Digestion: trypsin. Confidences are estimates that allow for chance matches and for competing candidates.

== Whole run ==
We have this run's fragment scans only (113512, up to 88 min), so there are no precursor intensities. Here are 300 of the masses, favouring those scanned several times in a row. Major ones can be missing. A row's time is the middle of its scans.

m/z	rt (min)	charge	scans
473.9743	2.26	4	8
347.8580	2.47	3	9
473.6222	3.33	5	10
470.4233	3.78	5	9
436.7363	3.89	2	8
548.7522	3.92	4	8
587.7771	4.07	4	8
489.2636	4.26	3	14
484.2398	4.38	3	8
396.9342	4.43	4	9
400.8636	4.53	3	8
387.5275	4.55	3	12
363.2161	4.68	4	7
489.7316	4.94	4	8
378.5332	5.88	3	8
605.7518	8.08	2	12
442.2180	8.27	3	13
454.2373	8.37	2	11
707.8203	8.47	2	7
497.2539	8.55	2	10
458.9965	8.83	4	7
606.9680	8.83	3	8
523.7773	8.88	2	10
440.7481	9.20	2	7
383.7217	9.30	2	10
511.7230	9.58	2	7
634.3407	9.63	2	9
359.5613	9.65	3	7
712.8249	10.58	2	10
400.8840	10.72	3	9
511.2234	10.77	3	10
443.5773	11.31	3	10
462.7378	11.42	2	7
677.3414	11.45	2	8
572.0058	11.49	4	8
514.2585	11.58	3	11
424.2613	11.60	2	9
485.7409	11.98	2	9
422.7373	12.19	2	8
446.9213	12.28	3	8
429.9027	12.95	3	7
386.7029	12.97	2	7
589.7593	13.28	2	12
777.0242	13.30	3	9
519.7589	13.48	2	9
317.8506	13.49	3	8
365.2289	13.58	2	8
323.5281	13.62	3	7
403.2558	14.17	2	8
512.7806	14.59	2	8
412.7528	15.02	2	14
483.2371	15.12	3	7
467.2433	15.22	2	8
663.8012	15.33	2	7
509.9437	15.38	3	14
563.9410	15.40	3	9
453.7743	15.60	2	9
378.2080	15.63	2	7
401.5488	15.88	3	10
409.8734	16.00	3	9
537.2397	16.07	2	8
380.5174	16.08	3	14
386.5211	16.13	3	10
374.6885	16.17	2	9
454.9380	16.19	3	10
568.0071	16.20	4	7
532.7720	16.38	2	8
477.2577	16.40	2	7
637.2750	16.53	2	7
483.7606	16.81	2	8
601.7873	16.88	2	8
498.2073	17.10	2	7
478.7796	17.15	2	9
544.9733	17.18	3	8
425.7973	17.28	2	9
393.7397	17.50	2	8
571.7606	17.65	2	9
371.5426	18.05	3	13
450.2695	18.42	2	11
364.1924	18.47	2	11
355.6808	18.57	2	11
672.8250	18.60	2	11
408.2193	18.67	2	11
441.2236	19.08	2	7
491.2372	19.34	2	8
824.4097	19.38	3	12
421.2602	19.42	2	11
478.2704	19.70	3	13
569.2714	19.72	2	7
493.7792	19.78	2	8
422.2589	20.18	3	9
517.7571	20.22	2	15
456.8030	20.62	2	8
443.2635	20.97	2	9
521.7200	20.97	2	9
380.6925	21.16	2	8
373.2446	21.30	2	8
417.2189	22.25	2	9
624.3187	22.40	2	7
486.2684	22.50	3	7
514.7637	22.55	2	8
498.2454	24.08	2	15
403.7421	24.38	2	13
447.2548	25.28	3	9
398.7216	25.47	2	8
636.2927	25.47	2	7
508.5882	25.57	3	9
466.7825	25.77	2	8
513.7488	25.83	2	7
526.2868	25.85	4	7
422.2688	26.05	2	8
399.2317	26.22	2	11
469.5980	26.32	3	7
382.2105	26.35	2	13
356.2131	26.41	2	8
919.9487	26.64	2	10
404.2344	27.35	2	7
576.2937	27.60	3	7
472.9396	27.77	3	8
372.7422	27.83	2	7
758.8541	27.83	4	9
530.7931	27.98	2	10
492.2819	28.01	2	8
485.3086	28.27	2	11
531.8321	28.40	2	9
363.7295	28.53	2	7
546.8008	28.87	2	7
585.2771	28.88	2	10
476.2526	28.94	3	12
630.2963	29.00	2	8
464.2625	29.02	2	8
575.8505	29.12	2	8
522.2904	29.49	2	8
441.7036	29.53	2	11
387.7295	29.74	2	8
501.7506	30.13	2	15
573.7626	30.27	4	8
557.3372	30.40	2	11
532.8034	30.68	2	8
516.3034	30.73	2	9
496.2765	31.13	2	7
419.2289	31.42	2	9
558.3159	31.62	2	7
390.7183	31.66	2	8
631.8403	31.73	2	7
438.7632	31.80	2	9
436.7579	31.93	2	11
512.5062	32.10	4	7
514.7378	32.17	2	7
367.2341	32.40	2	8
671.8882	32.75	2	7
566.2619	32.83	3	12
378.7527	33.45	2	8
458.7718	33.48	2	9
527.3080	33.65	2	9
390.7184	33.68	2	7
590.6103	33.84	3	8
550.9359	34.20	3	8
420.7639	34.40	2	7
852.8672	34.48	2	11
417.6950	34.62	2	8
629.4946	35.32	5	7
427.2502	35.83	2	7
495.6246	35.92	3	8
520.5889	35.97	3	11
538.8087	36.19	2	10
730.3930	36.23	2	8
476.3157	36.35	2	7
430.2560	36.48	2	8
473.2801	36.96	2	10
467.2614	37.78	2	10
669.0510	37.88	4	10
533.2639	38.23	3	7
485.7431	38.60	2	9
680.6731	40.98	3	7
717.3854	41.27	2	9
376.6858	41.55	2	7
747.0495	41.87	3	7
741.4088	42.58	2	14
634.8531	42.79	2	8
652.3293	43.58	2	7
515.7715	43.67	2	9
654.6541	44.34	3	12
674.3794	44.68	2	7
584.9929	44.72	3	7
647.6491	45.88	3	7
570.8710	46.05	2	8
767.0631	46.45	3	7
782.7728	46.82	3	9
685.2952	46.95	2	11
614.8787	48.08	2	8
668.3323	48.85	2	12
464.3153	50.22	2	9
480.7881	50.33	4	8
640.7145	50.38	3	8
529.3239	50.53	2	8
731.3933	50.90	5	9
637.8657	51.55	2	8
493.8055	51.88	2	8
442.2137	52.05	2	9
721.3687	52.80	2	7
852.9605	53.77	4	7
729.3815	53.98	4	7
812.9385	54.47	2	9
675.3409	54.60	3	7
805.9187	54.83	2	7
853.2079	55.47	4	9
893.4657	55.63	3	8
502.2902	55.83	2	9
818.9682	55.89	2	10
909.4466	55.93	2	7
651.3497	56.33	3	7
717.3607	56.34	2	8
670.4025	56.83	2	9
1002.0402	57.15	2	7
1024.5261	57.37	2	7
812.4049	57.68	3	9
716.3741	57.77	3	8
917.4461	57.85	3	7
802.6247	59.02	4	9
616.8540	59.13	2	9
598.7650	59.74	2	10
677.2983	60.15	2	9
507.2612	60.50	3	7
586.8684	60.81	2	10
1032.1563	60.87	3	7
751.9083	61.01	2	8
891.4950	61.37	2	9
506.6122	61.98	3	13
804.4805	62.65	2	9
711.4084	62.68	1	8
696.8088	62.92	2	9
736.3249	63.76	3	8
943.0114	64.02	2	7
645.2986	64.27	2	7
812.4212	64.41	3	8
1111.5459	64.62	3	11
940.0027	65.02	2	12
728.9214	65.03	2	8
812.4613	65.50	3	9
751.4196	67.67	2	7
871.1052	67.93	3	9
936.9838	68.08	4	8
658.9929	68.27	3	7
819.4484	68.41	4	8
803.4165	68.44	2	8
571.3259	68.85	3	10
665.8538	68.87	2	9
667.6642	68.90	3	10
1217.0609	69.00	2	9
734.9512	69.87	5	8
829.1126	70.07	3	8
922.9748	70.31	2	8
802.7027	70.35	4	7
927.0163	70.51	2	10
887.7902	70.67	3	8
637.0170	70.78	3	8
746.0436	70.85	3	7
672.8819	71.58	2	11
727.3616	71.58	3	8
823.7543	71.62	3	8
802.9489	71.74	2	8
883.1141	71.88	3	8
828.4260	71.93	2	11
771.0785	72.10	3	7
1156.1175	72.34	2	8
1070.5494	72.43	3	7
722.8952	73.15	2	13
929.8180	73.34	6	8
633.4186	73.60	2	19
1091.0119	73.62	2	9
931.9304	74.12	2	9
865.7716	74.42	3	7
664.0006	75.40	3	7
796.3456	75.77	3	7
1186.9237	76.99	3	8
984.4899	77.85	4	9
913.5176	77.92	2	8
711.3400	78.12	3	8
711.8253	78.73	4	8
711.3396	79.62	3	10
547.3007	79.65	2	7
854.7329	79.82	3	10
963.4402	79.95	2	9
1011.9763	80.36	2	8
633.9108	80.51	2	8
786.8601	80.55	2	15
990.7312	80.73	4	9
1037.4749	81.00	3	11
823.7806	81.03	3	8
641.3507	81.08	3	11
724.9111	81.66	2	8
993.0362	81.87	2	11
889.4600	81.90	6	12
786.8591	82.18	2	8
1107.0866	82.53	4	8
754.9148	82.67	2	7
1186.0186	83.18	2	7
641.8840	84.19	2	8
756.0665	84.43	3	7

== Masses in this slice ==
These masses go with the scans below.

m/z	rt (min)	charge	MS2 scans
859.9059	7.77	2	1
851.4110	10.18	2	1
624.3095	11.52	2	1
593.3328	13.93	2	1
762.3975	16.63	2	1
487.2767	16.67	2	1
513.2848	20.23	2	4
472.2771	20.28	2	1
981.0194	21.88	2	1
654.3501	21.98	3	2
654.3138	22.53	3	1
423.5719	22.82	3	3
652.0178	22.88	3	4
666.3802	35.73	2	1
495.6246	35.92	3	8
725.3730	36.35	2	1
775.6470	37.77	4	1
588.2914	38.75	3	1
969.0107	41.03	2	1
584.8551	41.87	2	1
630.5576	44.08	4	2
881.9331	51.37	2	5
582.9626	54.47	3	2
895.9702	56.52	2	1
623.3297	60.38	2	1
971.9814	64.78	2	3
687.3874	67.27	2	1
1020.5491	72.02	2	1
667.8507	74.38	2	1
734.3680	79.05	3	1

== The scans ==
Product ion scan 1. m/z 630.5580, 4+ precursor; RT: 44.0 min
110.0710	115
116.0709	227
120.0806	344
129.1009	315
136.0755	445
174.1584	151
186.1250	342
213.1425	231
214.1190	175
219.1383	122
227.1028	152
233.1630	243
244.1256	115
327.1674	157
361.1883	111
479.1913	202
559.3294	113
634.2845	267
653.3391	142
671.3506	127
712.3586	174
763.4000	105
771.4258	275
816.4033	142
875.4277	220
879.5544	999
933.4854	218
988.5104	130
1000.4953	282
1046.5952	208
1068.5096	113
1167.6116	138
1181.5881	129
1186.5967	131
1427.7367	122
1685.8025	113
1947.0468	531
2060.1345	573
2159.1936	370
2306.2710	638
Fragment matches: {"110.0710": "imm(H)", "120.0806": "imm(F)", "129.1009": "y1-H2O", "136.0755": "imm(Y)", "653.3391": "b6-H2O", "671.3506": "b6", "712.3586": "y6", "816.4033": "b7-H2O", "875.4277": "y7", "988.5104": "y8", "1685.8025": "y14"}
Possible sequences: {"SVHFLSYPEVNEELYDAHIEK": 0.90}

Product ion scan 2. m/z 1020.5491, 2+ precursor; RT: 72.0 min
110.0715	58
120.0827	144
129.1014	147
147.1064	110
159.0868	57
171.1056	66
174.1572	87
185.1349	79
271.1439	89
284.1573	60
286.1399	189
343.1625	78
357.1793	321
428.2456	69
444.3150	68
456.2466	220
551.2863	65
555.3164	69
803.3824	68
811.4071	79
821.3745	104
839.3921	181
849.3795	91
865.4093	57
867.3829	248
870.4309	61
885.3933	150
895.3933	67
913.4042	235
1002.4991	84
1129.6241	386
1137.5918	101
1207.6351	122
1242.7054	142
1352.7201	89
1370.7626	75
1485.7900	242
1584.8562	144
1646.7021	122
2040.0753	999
Fragment matches: {"129.1014": "y1-H2O", "286.1399": "b3", "343.1625": "int. VDQ", "357.1793": "b4", "444.3150": "y4", "456.2466": "b5", "555.3164": "b6", "1129.6241": "y10", "1242.7054": "y11", "1370.7626": "y12", "1485.7900": "y13", "1584.8562": "y14"}
Possible sequences: {"GDLAVVDQISQNNLEALLK": 0.90}

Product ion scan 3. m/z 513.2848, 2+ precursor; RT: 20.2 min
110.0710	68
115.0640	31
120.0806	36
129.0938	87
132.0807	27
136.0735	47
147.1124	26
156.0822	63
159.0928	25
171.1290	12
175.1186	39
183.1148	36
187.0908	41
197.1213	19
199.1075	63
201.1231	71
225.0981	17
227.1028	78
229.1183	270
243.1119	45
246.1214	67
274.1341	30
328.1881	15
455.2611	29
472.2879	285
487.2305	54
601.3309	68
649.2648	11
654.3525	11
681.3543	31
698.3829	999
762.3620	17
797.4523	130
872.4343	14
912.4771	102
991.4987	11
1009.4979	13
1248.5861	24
Fragment matches: {"175.1186": "y1", "199.1075": "int. PT", "201.1231": "a2", "227.1028": "int. PE", "229.1183": "b2", "328.1881": "b3", "455.2611": "y4-NH3", "472.2879": "y4", "601.3309": "y5", "681.3543": "y6-NH3", "698.3829": "y6", "797.4523": "y7", "912.4771": "y8"}
Possible sequences: {"IDVPEPTVR": 0.99}

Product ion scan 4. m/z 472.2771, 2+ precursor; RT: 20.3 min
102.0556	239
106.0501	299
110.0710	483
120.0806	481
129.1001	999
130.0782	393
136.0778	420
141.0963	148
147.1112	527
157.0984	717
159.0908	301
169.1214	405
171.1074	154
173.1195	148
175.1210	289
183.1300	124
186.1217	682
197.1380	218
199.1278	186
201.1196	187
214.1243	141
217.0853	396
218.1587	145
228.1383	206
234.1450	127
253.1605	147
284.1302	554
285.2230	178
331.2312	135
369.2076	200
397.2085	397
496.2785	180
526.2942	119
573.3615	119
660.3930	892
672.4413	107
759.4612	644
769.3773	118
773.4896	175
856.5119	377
Fragment matches: {"102.0556": "imm(E)", "147.1112": "y1", "157.0984": "a2", "201.1196": "y2-NH3", "331.2312": "y3", "573.3615": "y5", "660.3930": "y6", "759.4612": "y7", "856.5119": "y8"}
Possible sequences: {"SPVSLEIAK": 0.99}

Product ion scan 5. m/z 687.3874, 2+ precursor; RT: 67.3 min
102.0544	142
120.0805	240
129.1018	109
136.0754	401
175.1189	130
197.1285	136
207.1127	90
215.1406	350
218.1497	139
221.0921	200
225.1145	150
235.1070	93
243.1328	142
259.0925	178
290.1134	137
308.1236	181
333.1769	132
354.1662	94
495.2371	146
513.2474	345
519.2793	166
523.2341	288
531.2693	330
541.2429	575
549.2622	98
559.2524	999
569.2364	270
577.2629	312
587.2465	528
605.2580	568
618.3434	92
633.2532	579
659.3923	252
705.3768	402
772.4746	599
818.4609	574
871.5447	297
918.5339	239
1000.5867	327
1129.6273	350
Fragment matches: none made
Possible sequences: unassigned

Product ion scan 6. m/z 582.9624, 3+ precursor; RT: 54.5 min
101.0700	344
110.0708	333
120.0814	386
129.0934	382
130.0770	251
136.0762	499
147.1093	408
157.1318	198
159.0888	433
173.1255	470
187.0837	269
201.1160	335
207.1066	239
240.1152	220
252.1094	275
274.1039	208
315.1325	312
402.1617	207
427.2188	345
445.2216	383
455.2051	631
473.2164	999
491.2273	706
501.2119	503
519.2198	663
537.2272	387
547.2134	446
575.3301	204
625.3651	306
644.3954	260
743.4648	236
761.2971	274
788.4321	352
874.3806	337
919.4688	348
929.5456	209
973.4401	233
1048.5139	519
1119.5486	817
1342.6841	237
Fragment matches: {"101.0700": "imm(Q)", "110.0708": "imm(H)", "136.0762": "imm(Y)", "173.1255": "a2", "274.1039": "int. SGE", "402.1617": "int. SGEQ", "625.3651": "y5", "788.4321": "y6", "919.4688": "y7", "1048.5139": "y8", "1119.5486": "y9", "1342.6841": "y11-H2O"}
Possible sequences: {"LSGEQLAEMYHELVK": 0.90}

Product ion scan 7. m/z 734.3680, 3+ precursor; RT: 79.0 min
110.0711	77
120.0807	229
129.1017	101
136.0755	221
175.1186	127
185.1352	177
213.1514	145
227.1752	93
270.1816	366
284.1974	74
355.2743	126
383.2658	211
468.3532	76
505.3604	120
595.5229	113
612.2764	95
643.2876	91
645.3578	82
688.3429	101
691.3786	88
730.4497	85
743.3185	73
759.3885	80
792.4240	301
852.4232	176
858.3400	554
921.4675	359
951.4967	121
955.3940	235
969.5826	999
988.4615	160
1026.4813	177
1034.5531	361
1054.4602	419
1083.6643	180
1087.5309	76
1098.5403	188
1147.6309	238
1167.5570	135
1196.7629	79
Fragment matches: {"120.0807": "imm(F)", "175.1186": "y1", "227.1752": "int. IL", "612.2764": "b5", "645.3578": "y5", "743.3185": "b6", "792.4240": "y6", "858.3400": "b7", "921.4675": "y7", "955.3940": "b8", "1034.5531": "y8", "1054.4602": "b9", "1147.6309": "y9", "1167.5570": "b10"}
Possible sequences: {"RNPEDMDPVILEFEELVR": 0.99}

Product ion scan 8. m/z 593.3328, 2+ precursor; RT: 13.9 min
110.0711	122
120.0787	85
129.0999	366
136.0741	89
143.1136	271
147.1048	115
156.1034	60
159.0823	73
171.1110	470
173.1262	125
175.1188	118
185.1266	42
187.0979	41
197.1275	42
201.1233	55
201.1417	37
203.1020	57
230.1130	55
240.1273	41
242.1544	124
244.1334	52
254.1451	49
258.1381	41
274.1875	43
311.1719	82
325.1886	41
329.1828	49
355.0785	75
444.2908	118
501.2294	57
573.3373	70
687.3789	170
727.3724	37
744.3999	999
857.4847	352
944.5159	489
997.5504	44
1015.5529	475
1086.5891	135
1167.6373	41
Fragment matches: {"171.1110": "b2", "175.1188": "y1", "201.1233": "int. SL", "230.1130": "int. AAS", "274.1875": "y2", "311.1719": "b4-H2O", "329.1828": "b4", "444.2908": "y4", "573.3373": "y5", "687.3789": "y6", "727.3724": "y7-NH3", "744.3999": "y7", "857.4847": "y8", "944.5159": "y9", "997.5504": "y10-H2O", "1015.5529": "y10", "1086.5891": "y11"}
Possible sequences: {"VAASLGNEAVVR": 0.99}

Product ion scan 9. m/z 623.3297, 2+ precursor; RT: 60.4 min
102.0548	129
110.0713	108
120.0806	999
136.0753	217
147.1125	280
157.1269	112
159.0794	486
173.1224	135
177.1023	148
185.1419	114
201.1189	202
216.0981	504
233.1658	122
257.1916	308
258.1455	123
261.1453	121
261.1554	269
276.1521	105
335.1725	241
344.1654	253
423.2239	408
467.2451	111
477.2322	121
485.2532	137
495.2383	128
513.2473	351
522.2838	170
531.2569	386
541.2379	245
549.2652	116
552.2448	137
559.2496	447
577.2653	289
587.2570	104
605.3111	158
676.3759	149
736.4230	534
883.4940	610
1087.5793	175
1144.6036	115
Fragment matches: {"102.0548": "imm(E)", "120.0806": "imm(F)", "147.1125": "y1", "159.0794": "b2", "216.0981": "b3", "258.1455": "y2-H2O", "276.1521": "y2", "423.2239": "y3", "477.2322": "int. TVFE", "605.3111": "b6-H2O", "736.4230": "y6", "883.4940": "y7", "1087.5793": "y9", "1144.6036": "y10"}
Possible sequences: {"TGGFFITVFEK": 0.99}

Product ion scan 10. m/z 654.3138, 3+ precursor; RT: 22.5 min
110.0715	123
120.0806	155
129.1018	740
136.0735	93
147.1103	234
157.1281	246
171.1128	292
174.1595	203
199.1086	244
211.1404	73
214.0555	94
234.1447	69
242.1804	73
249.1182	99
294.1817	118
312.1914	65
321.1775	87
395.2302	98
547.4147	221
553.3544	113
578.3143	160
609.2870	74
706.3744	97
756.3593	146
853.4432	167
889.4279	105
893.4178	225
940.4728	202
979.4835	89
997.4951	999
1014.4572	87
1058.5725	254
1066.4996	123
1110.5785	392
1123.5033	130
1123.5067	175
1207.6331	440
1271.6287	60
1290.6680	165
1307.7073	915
Fragment matches: none made
Possible sequences: not identified

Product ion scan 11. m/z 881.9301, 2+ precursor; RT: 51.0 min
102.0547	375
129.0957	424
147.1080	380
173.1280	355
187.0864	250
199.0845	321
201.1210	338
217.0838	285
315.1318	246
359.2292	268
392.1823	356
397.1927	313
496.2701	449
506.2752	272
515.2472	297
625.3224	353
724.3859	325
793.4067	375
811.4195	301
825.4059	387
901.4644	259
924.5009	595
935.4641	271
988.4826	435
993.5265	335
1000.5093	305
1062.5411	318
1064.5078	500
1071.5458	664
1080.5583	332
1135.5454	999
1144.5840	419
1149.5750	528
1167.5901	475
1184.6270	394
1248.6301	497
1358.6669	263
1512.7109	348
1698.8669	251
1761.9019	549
Against scan 6, this peptide measures about 15.98 Da heavier. Moved by the same mass: scan 6's y7 to 935.4641, y8 to 1064.5078, y9 to 1135.5454.
Fragment matches: {"102.0547": "imm(E)", "173.1280": "a2", "201.1210": "b2", "315.1318": "int. GEQ", "515.2472": "b5", "935.4641": "y7", "1000.5093": "y8-CH4SO", "1064.5078": "y8", "1071.5458": "y9-CH4SO", "1135.5454": "y9", "1184.6270": "y10-CH4SO", "1248.6301": "y10", "1358.6669": "y11-H2O"}
Possible sequences: {"LSGEQLAEM[Oxidation]YHELVK": 0.85}

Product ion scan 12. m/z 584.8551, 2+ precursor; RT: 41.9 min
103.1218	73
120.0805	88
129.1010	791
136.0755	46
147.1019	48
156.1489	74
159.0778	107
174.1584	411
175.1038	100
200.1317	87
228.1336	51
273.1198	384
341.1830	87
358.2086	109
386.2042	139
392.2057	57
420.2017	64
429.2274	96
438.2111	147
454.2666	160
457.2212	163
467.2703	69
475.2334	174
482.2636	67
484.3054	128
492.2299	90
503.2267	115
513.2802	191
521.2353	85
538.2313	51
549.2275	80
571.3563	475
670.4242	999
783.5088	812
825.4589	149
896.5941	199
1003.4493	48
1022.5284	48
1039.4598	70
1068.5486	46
Fragment matches: {"159.0778": "b2", "228.1336": "int. NL", "273.1198": "b3", "358.2086": "a4", "386.2042": "b4", "482.2636": "b5-NH3", "571.3563": "y5", "670.4242": "y6", "783.5088": "y7", "896.5941": "y8"}
Possible sequences: {"TGNLLVSPVLR": 0.99}

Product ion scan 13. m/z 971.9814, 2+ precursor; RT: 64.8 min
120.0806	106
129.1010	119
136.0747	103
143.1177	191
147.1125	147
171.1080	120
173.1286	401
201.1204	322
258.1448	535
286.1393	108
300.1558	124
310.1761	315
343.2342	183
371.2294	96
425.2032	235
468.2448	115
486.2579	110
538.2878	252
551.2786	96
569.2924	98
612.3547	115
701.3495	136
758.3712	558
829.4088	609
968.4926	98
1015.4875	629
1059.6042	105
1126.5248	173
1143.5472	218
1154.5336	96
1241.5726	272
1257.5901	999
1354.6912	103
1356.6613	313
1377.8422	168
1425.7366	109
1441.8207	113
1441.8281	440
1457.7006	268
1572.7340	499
Fragment matches: {"129.1010": "y1-H2O", "136.0747": "imm(Y)", "147.1125": "y1", "173.1286": "a2", "201.1204": "b2", "258.1448": "b3", "286.1393": "int. GID", "310.1761": "y2", "343.2342": "a4", "371.2294": "b4", "425.2032": "y3", "468.2448": "b5-H2O", "486.2579": "b5", "538.2878": "y4", "569.2924": "b6-H2O", "701.3495": "y5", "758.3712": "y6", "829.4088": "y7", "1015.4875": "y8", "1126.5248": "y9-NH3", "1143.5472": "y9", "1257.5901": "y10", "1356.6613": "y11", "1457.7006": "y12", "1572.7340": "y13"}
Possible sequences: {"SLGIDTVNQWAGYLDYK": 0.99}

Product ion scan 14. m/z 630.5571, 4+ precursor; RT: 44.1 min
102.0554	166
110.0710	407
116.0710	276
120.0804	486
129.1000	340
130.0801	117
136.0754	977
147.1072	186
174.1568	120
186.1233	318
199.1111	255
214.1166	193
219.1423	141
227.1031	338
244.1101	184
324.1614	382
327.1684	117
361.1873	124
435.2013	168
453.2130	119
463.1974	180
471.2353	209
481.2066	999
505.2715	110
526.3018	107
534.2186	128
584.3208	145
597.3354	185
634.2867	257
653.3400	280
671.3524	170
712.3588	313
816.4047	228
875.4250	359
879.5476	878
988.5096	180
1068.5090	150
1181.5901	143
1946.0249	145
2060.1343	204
Same precursor as scan 1 and at about the same time. Recurring here: scan 1's b6, y6, y7 and y8.
Fragment matches: {"102.0554": "imm(E)", "110.0710": "imm(H)", "120.0804": "imm(F)", "136.0754": "imm(Y)", "186.1233": "int. VN-CO", "214.1166": "int. VN", "227.1031": "int. PE", "324.1614": "b3", "471.2353": "b4", "526.3018": "y4", "584.3208": "b5", "597.3354": "y5", "653.3400": "b6-H2O", "671.3524": "b6", "712.3588": "y6", "816.4047": "b7-H2O", "875.4250": "y7", "988.5096": "y8"}
Possible sequences: {"SVHFLSYPEVNEELYDAHIEK": 0.90}

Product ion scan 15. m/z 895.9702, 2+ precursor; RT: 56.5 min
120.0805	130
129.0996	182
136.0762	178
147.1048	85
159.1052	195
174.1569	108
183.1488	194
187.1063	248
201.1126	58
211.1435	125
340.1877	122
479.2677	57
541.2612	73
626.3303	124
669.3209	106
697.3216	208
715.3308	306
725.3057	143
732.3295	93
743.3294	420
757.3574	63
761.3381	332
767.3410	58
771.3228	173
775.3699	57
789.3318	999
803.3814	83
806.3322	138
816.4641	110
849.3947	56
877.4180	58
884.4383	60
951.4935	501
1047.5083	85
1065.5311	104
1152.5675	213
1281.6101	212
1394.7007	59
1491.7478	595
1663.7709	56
Fragment matches: {"120.0805": "imm(F)", "187.1063": "b2", "340.1877": "int. PLE", "541.2612": "int. PLESN", "626.3303": "y6", "951.4935": "y9", "1065.5311": "y10", "1152.5675": "y11", "1281.6101": "y12", "1394.7007": "y13", "1491.7478": "y14"}
Possible sequences: {"SVIPLESNPEVFGGFAK": 0.99}

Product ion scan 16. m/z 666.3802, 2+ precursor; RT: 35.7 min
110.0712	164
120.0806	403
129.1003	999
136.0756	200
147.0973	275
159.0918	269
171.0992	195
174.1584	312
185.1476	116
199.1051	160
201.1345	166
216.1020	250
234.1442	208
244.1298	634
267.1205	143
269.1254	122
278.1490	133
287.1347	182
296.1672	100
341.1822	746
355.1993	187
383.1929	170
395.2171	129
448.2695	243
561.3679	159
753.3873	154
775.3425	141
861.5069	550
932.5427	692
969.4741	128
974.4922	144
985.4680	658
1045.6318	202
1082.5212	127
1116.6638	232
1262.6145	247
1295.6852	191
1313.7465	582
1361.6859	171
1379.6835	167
Fragment matches: {"216.1020": "b2", "234.1442": "y2", "269.1254": "b3-H2O", "287.1347": "b3", "383.1929": "b4-NH3", "448.2695": "y4", "561.3679": "y5", "753.3873": "b8-H2O", "861.5069": "y8", "932.5427": "y9", "1045.6318": "y10", "1116.6638": "y11"}
Possible sequences: {"QSALASNVLTLSK": 0.99}

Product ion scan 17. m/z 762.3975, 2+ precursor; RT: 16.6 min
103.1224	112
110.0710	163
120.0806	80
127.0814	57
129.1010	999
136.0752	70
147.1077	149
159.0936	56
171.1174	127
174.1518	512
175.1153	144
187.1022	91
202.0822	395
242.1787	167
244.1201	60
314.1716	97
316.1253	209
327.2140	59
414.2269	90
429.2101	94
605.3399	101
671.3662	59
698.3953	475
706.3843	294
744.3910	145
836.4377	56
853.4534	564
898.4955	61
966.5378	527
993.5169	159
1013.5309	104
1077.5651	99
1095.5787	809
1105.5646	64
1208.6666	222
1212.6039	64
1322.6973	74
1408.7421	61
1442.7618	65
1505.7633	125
Fragment matches: {"120.0806": "imm(F)", "202.0822": "b2", "316.1253": "b3", "429.2101": "b4", "605.3399": "y5", "706.3843": "y6", "853.4534": "y7", "966.5378": "y8", "1077.5651": "y9-H2O", "1095.5787": "y9", "1208.6666": "y10", "1322.6973": "y11"}
Possible sequences: {"NSNIELFTTNSKR": 0.99}

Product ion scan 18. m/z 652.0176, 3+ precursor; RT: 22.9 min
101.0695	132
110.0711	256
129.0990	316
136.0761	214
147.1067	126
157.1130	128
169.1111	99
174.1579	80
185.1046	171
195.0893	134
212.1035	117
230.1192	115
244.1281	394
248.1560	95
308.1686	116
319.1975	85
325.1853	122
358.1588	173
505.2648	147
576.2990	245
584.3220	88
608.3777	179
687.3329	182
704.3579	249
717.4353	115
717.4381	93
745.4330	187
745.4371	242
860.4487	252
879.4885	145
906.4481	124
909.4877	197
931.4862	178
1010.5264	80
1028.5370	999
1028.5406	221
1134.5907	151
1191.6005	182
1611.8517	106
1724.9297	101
Fragment matches: {"101.0695": "a1", "110.0711": "imm(H)", "136.0761": "imm(Y)", "195.0893": "int. GH", "212.1035": "b2-H2O", "244.1281": "y5-H2O++", "319.1975": "y3", "325.1853": "b3-H2O", "505.2648": "y5", "576.2990": "y6", "608.3777": "b6-H2O", "687.3329": "y7-NH3", "704.3579": "y7", "745.4371": "b7-H2O", "860.4487": "y9", "909.4877": "b8-NH3", "931.4862": "y10", "1010.5264": "y11-H2O", "1028.5370": "y11", "1134.5907": "b11-NH3", "1191.6005": "y12", "1611.8517": "y16", "1724.9297": "y17"}
Possible sequences: {"QTILIGHYPAGVQAGEATK": 0.99}

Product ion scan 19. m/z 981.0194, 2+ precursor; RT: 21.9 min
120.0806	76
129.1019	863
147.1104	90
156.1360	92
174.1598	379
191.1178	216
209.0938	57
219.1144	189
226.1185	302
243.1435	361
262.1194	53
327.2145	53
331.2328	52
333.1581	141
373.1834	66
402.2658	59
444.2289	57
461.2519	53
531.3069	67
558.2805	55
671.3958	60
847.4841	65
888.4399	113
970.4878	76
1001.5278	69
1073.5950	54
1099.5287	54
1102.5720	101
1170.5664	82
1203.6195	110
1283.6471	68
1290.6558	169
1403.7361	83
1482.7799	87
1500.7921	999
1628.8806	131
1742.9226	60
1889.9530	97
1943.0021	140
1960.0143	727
Fragment matches: {"120.0806": "imm(F)", "129.1019": "y1-H2O", "147.1104": "y1", "191.1178": "a2", "219.1144": "b2", "243.1435": "int. NK", "262.1194": "int. FN", "331.2328": "y3", "333.1581": "b3", "402.2658": "y4", "444.2289": "b4-NH3", "461.2519": "b4", "531.3069": "y5", "671.3958": "b6", "888.4399": "y8", "1001.5278": "y9", "1073.5950": "b10", "1102.5720": "y10", "1203.6195": "y11", "1290.6558": "y12", "1403.7361": "y13", "1482.7799": "y14-H2O", "1500.7921": "y14", "1628.8806": "y15", "1742.9226": "y16"}
Possible sequences: {"AFNKPLSTTLNQDEAIAK": 0.99}

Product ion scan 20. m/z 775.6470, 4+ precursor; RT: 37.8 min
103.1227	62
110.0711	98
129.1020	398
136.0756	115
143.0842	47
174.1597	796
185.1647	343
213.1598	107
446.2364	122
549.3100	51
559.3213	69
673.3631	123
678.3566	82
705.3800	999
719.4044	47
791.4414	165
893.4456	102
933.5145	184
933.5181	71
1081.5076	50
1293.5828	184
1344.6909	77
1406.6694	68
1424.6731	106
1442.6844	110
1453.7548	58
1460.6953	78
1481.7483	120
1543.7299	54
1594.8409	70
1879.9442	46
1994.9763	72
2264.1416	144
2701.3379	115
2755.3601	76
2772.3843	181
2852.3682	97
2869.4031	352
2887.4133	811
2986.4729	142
Fragment matches: {"110.0711": "imm(H)", "136.0756": "imm(Y)", "185.1647": "a2", "213.1598": "b2", "446.2364": "y4", "559.3213": "y5", "673.3631": "y6", "893.4456": "y8", "1081.5076": "y20-NH3++", "1293.5828": "y12", "1406.6694": "y13", "1543.7299": "y14", "2264.1416": "b22", "2701.3379": "y25", "2755.3601": "y26-NH3", "2772.3843": "y26", "2869.4031": "y27-H2O", "2887.4133": "y27", "2986.4729": "y28"}
Possible sequences: {"LVDAGIRPVSIASYNHLGNNDGYNLSSPR": 0.90}

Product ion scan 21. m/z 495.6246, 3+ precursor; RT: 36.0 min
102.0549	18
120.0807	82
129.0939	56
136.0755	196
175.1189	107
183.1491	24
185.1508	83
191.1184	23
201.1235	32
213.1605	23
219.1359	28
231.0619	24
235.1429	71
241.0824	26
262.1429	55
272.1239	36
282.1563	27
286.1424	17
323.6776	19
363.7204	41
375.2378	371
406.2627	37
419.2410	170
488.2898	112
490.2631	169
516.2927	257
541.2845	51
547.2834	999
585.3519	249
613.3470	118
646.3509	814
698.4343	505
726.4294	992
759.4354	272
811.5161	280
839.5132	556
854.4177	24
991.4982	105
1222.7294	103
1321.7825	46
Fragment matches: {"136.0755": "imm(Y)", "175.1189": "y1", "201.1235": "int. LS", "213.1605": "int. IV", "235.1429": "a2", "272.1239": "int. VGD", "286.1424": "int. GDL", "323.6776": "y6++", "363.7204": "b6++", "375.2378": "y3", "419.2410": "b3", "490.2631": "y4", "516.2927": "b4", "547.2834": "y5", "585.3519": "a5", "613.3470": "b5", "646.3509": "y6", "698.4343": "a6", "726.4294": "b6", "759.4354": "y7", "811.5161": "a7", "839.5132": "b7", "1222.7294": "y11", "1321.7825": "y12"}
Possible sequences: {"YVRPPIIVGDLSR": 0.99}

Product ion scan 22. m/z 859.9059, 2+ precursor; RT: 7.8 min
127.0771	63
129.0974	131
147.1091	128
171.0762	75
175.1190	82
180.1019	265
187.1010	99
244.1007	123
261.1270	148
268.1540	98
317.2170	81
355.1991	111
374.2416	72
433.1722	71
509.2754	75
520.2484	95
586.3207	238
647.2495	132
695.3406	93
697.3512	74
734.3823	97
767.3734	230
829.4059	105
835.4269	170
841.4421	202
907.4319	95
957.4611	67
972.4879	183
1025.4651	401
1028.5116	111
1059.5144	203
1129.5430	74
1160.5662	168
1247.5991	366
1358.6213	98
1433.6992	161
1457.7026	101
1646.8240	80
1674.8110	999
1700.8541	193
Fragment matches: {"261.1270": "b2", "586.3207": "y5", "697.3512": "y6-NH3", "829.4059": "y7", "957.4611": "y8", "1028.5116": "y9", "1129.5430": "y10", "1358.6213": "y12", "1457.7026": "y13"}
Possible sequences: {"IM[Oxidation]VDNTAQDQPENVK via the M+1 peak": 0.99}

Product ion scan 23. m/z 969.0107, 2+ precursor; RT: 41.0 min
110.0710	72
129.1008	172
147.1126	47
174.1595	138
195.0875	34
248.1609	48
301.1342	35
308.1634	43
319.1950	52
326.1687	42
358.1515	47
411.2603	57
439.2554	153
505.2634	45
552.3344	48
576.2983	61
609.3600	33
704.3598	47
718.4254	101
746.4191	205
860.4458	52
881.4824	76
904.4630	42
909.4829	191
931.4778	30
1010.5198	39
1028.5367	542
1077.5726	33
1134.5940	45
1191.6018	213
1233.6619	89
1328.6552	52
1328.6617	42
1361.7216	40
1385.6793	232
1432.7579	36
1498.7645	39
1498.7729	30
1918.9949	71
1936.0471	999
Relative to scan 18, this peptide measures about 17.02 Da lighter. Shared peaks include that scan's y3, y5, y6, y7, y9, y10, y11 and y12.
Fragment matches: {"110.0710": "imm(H)", "129.1008": "y1-H2O", "147.1126": "y1", "195.0875": "int. GH", "248.1609": "y2", "308.1634": "b3-H2O", "319.1950": "y3", "326.1687": "b3", "358.1515": "int. GHY", "411.2603": "a4", "439.2554": "b4", "505.2634": "y5", "552.3344": "b5", "576.2983": "y6", "609.3600": "b6", "704.3598": "y7", "718.4254": "a7", "746.4191": "b7", "860.4458": "y9", "881.4824": "a8", "909.4829": "b8", "931.4778": "y10", "1010.5198": "y11-H2O", "1028.5367": "y11", "1077.5726": "b10", "1134.5940": "b11", "1191.6018": "y12", "1233.6619": "b12", "1328.6617": "y13", "1361.7216": "b13", "1385.6793": "y14", "1432.7579": "b14", "1498.7645": "y15"}
Possible sequences: {"[Gln->pyro-Glu]-QTILIGHYPAGVQAGEATK": 0.99}

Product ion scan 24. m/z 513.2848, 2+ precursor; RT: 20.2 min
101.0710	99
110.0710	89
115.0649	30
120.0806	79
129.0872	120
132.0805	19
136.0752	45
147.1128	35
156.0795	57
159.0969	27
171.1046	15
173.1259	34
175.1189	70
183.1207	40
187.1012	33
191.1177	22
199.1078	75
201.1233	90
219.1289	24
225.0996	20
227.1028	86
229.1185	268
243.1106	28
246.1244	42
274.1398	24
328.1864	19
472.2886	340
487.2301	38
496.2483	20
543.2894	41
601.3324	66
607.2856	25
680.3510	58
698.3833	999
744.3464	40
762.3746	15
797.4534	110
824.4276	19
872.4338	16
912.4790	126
The same precursor as scan 3 and at about the same time. Recurring here: that scan's b2, b3, y1, y4, y5, y6, y7 and y8.
Fragment matches: {"175.1189": "y1", "199.1078": "int. PT", "201.1233": "a2", "227.1028": "int. PE", "229.1185": "b2", "328.1864": "b3", "472.2886": "y4", "601.3324": "y5", "698.3833": "y6", "797.4534": "y7", "912.4790": "y8"}
Possible sequences: {"IDVPEPTVR": 0.99}

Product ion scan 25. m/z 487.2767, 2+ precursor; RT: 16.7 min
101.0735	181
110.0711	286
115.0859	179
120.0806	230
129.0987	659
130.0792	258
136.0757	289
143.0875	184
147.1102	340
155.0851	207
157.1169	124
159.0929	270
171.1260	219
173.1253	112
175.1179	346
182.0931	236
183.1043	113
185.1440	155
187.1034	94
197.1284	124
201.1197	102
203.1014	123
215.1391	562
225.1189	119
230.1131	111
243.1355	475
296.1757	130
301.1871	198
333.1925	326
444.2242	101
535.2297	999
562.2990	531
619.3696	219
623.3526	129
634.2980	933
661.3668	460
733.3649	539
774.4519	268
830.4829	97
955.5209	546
Fragment matches: {"159.0929": "imm(W)", "182.0931": "b2-H2O", "333.1925": "y2", "444.2242": "y3-NH3", "562.2990": "y4", "623.3526": "b6-H2O", "661.3668": "y5", "774.4519": "y6"}
Possible sequences: {"QAIVTQWK": 0.99}

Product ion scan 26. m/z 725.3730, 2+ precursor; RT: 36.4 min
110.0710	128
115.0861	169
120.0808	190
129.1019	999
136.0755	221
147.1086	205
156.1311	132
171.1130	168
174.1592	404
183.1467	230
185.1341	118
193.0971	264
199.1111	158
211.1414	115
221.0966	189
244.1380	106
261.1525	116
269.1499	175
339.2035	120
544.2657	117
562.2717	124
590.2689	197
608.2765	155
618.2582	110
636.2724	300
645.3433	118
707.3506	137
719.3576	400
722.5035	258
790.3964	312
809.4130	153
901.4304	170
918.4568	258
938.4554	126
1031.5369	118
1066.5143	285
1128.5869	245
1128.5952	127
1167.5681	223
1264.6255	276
Fragment matches: {"129.1019": "y1-H2O", "136.0755": "imm(Y)", "193.0971": "a2", "261.1525": "y2", "339.2035": "int. PLQ", "719.3576": "y6", "790.3964": "y7", "809.4130": "b8-NH3", "901.4304": "y8-NH3", "918.4568": "y8", "1031.5369": "y9", "1128.5869": "y10"}
Possible sequences: {"GYVPLQAPVMMNK via the M+2 peak": 0.90}

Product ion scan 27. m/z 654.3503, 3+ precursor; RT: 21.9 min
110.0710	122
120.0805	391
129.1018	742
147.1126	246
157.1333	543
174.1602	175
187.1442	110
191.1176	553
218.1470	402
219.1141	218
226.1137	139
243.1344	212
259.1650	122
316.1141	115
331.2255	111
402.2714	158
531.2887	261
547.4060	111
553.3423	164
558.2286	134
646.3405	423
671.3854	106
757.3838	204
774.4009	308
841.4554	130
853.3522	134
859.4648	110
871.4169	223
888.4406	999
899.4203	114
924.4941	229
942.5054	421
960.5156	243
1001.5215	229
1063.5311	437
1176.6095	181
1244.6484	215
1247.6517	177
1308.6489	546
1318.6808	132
The same neutral mass as scan 19, in a different charge state and at about the same time. The peaks in common include that scan's b2, b6, y1, y4, y8 and y9.
Fragment matches: {"120.0805": "imm(F)", "129.1018": "y1-H2O", "147.1126": "y1", "191.1176": "a2", "218.1470": "y2", "219.1141": "b2", "316.1141": "int. DEA", "402.2714": "y4", "646.3405": "y6", "671.3854": "b6", "774.4009": "y7", "841.4554": "b8-H2O", "859.4648": "b8", "871.4169": "y8-NH3", "888.4406": "y8", "942.5054": "b9-H2O", "960.5156": "b9", "1001.5215": "y9"}
Possible sequences: {"AFNKPLSTTLNQDEAIAK": 0.99}

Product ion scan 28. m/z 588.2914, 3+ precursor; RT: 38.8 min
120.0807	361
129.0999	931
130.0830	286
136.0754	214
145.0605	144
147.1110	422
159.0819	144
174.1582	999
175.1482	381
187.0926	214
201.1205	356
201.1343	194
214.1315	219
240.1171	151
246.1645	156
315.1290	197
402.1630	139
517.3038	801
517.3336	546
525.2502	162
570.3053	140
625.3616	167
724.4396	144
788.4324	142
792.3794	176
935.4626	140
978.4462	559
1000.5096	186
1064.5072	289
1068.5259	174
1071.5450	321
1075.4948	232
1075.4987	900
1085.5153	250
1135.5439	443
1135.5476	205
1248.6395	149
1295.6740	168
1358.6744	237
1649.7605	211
The same neutral mass as scan 11, in a different charge state, but 12 min earlier. The peaks in common include that scan's b2, y7, y8, y9 and y10.
Fragment matches: {"136.0754": "imm(Y)", "147.1110": "y1", "201.1205": "b2", "315.1290": "int. GEQ", "402.1630": "int. SGEQ", "625.3616": "y5", "788.4324": "y6", "935.4626": "y7", "1000.5096": "y8-CH4SO", "1064.5072": "y8", "1071.5450": "y9-CH4SO", "1135.5439": "y9", "1248.6395": "y10", "1358.6744": "y11-H2O", "1649.7605": "y14"}
Possible sequences: {"LSGEQLAEM[Oxidation]YHELVK": 0.99}

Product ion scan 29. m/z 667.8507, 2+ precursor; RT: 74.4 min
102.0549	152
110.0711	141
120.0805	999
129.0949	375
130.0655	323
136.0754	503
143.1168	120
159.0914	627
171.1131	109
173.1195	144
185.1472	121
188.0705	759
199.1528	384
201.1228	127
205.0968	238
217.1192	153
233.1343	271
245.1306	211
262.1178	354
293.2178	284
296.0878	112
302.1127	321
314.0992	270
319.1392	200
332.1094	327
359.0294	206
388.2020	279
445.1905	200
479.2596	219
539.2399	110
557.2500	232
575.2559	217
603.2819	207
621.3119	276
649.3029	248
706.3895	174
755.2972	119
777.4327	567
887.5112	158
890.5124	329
Fragment matches: {"102.0549": "a1", "120.0805": "imm(F)", "314.0992": "b3-H2O", "332.1094": "b3", "445.1905": "b4", "479.2596": "y4", "706.3895": "y6", "777.4327": "y7", "890.5124": "y8"}
Possible sequences: {"[Acetyl]-SSDLLANLNAFK": 0.90}

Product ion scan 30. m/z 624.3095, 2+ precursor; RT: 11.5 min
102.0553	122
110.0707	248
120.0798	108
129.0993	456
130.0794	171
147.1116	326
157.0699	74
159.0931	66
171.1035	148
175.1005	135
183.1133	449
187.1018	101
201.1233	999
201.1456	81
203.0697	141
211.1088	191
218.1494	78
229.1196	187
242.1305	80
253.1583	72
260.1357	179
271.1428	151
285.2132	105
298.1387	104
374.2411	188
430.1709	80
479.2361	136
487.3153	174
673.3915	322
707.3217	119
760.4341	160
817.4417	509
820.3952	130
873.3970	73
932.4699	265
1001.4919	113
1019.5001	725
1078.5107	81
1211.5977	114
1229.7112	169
Fragment matches: {"102.0553": "a1", "147.1116": "y1", "201.1233": "a2", "211.1088": "b2-H2O", "229.1196": "b2", "298.1387": "b3-H2O", "374.2411": "y3", "487.3153": "y4", "673.3915": "y6", "760.4341": "y7", "817.4417": "y8", "932.4699": "y9", "1001.4919": "y10-H2O", "1019.5001": "y10"}
Possible sequences: {"EVSDGSGEINIK": 0.99}

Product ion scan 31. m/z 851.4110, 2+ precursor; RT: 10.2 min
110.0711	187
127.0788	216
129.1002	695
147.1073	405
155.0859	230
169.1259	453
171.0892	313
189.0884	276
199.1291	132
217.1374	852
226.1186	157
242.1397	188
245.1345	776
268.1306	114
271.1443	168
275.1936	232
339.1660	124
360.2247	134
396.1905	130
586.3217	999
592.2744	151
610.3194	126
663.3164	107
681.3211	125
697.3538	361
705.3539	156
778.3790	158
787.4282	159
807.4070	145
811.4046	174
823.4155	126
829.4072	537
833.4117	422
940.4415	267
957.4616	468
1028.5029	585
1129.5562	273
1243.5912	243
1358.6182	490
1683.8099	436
Fragment matches: {"217.1374": "a2", "226.1186": "int. QP", "245.1345": "b2", "360.2247": "y3", "586.3217": "y5", "697.3538": "y6-NH3", "811.4046": "y7-H2O", "829.4072": "y7", "940.4415": "y8-NH3", "957.4616": "y8", "1028.5029": "y9", "1129.5562": "y10", "1243.5912": "y11", "1358.6182": "y12"}
Possible sequences: {"IMVDNTAQDQPENVK": 0.99}

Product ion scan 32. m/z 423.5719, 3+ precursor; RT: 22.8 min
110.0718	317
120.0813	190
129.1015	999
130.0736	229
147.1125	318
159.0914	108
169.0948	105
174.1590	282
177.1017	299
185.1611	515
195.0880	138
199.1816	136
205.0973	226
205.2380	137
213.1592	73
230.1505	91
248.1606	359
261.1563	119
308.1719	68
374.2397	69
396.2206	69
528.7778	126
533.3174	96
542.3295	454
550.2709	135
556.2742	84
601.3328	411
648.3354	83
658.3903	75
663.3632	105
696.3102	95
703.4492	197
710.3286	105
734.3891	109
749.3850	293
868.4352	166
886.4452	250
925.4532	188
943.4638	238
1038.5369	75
Fragment matches: {"110.0718": "imm(H)", "129.1015": "y1-H2O", "147.1125": "y1", "159.0914": "imm(W)", "213.1592": "b2", "230.1505": "y2-H2O", "248.1606": "y2", "308.1719": "int. LGH", "528.7778": "y9++", "648.3354": "y5", "749.3850": "y6", "868.4352": "y7-H2O", "886.4452": "y7", "925.4532": "y8-H2O", "943.4638": "y8", "1038.5369": "y9-H2O"}
Possible sequences: {"VLLGHTDWVTK": 0.99}

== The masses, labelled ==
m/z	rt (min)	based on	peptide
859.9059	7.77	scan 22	IM[Oxidation]VDNTAQDQPENVK via the M+1 peak
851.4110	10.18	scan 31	IMVDNTAQDQPENVK
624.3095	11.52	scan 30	EVSDGSGEINIK
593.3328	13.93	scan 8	VAASLGNEAVVR
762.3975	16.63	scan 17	NSNIELFTTNSKR
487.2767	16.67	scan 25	QAIVTQWK
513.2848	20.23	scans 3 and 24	IDVPEPTVR
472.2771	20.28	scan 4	SPVSLEIAK
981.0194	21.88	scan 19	AFNKPLSTTLNQDEAIAK
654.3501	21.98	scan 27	AFNKPLSTTLNQDEAIAK
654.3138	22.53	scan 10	not assigned
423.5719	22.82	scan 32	VLLGHTDWVTK
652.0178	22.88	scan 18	QTILIGHYPAGVQAGEATK
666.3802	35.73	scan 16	QSALASNVLTLSK
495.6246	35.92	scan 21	YVRPPIIVGDLSR
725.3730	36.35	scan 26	GYVPLQAPVMMNK via the M+2 peak
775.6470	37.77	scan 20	LVDAGIRPVSIASYNHLGNNDGYNLSSPR
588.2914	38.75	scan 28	LSGEQLAEM[Oxidation]YHELVK
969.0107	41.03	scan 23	[Gln->pyro-Glu]-QTILIGHYPAGVQAGEATK
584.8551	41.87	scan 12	TGNLLVSPVLR
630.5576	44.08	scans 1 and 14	SVHFLSYPEVNEELYDAHIEK
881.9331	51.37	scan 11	LSGEQLAEM[Oxidation]YHELVK
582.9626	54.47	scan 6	LSGEQLAEMYHELVK
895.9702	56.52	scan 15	SVIPLESNPEVFGGFAK
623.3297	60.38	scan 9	TGGFFITVFEK
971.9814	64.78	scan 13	SLGIDTVNQWAGYLDYK
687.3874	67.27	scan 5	not assigned
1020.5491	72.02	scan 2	GDLAVVDQISQNNLEALLK
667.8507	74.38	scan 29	[Acetyl]-SSDLLANLNAFK
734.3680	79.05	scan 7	RNPEDMDPVILEFEELVR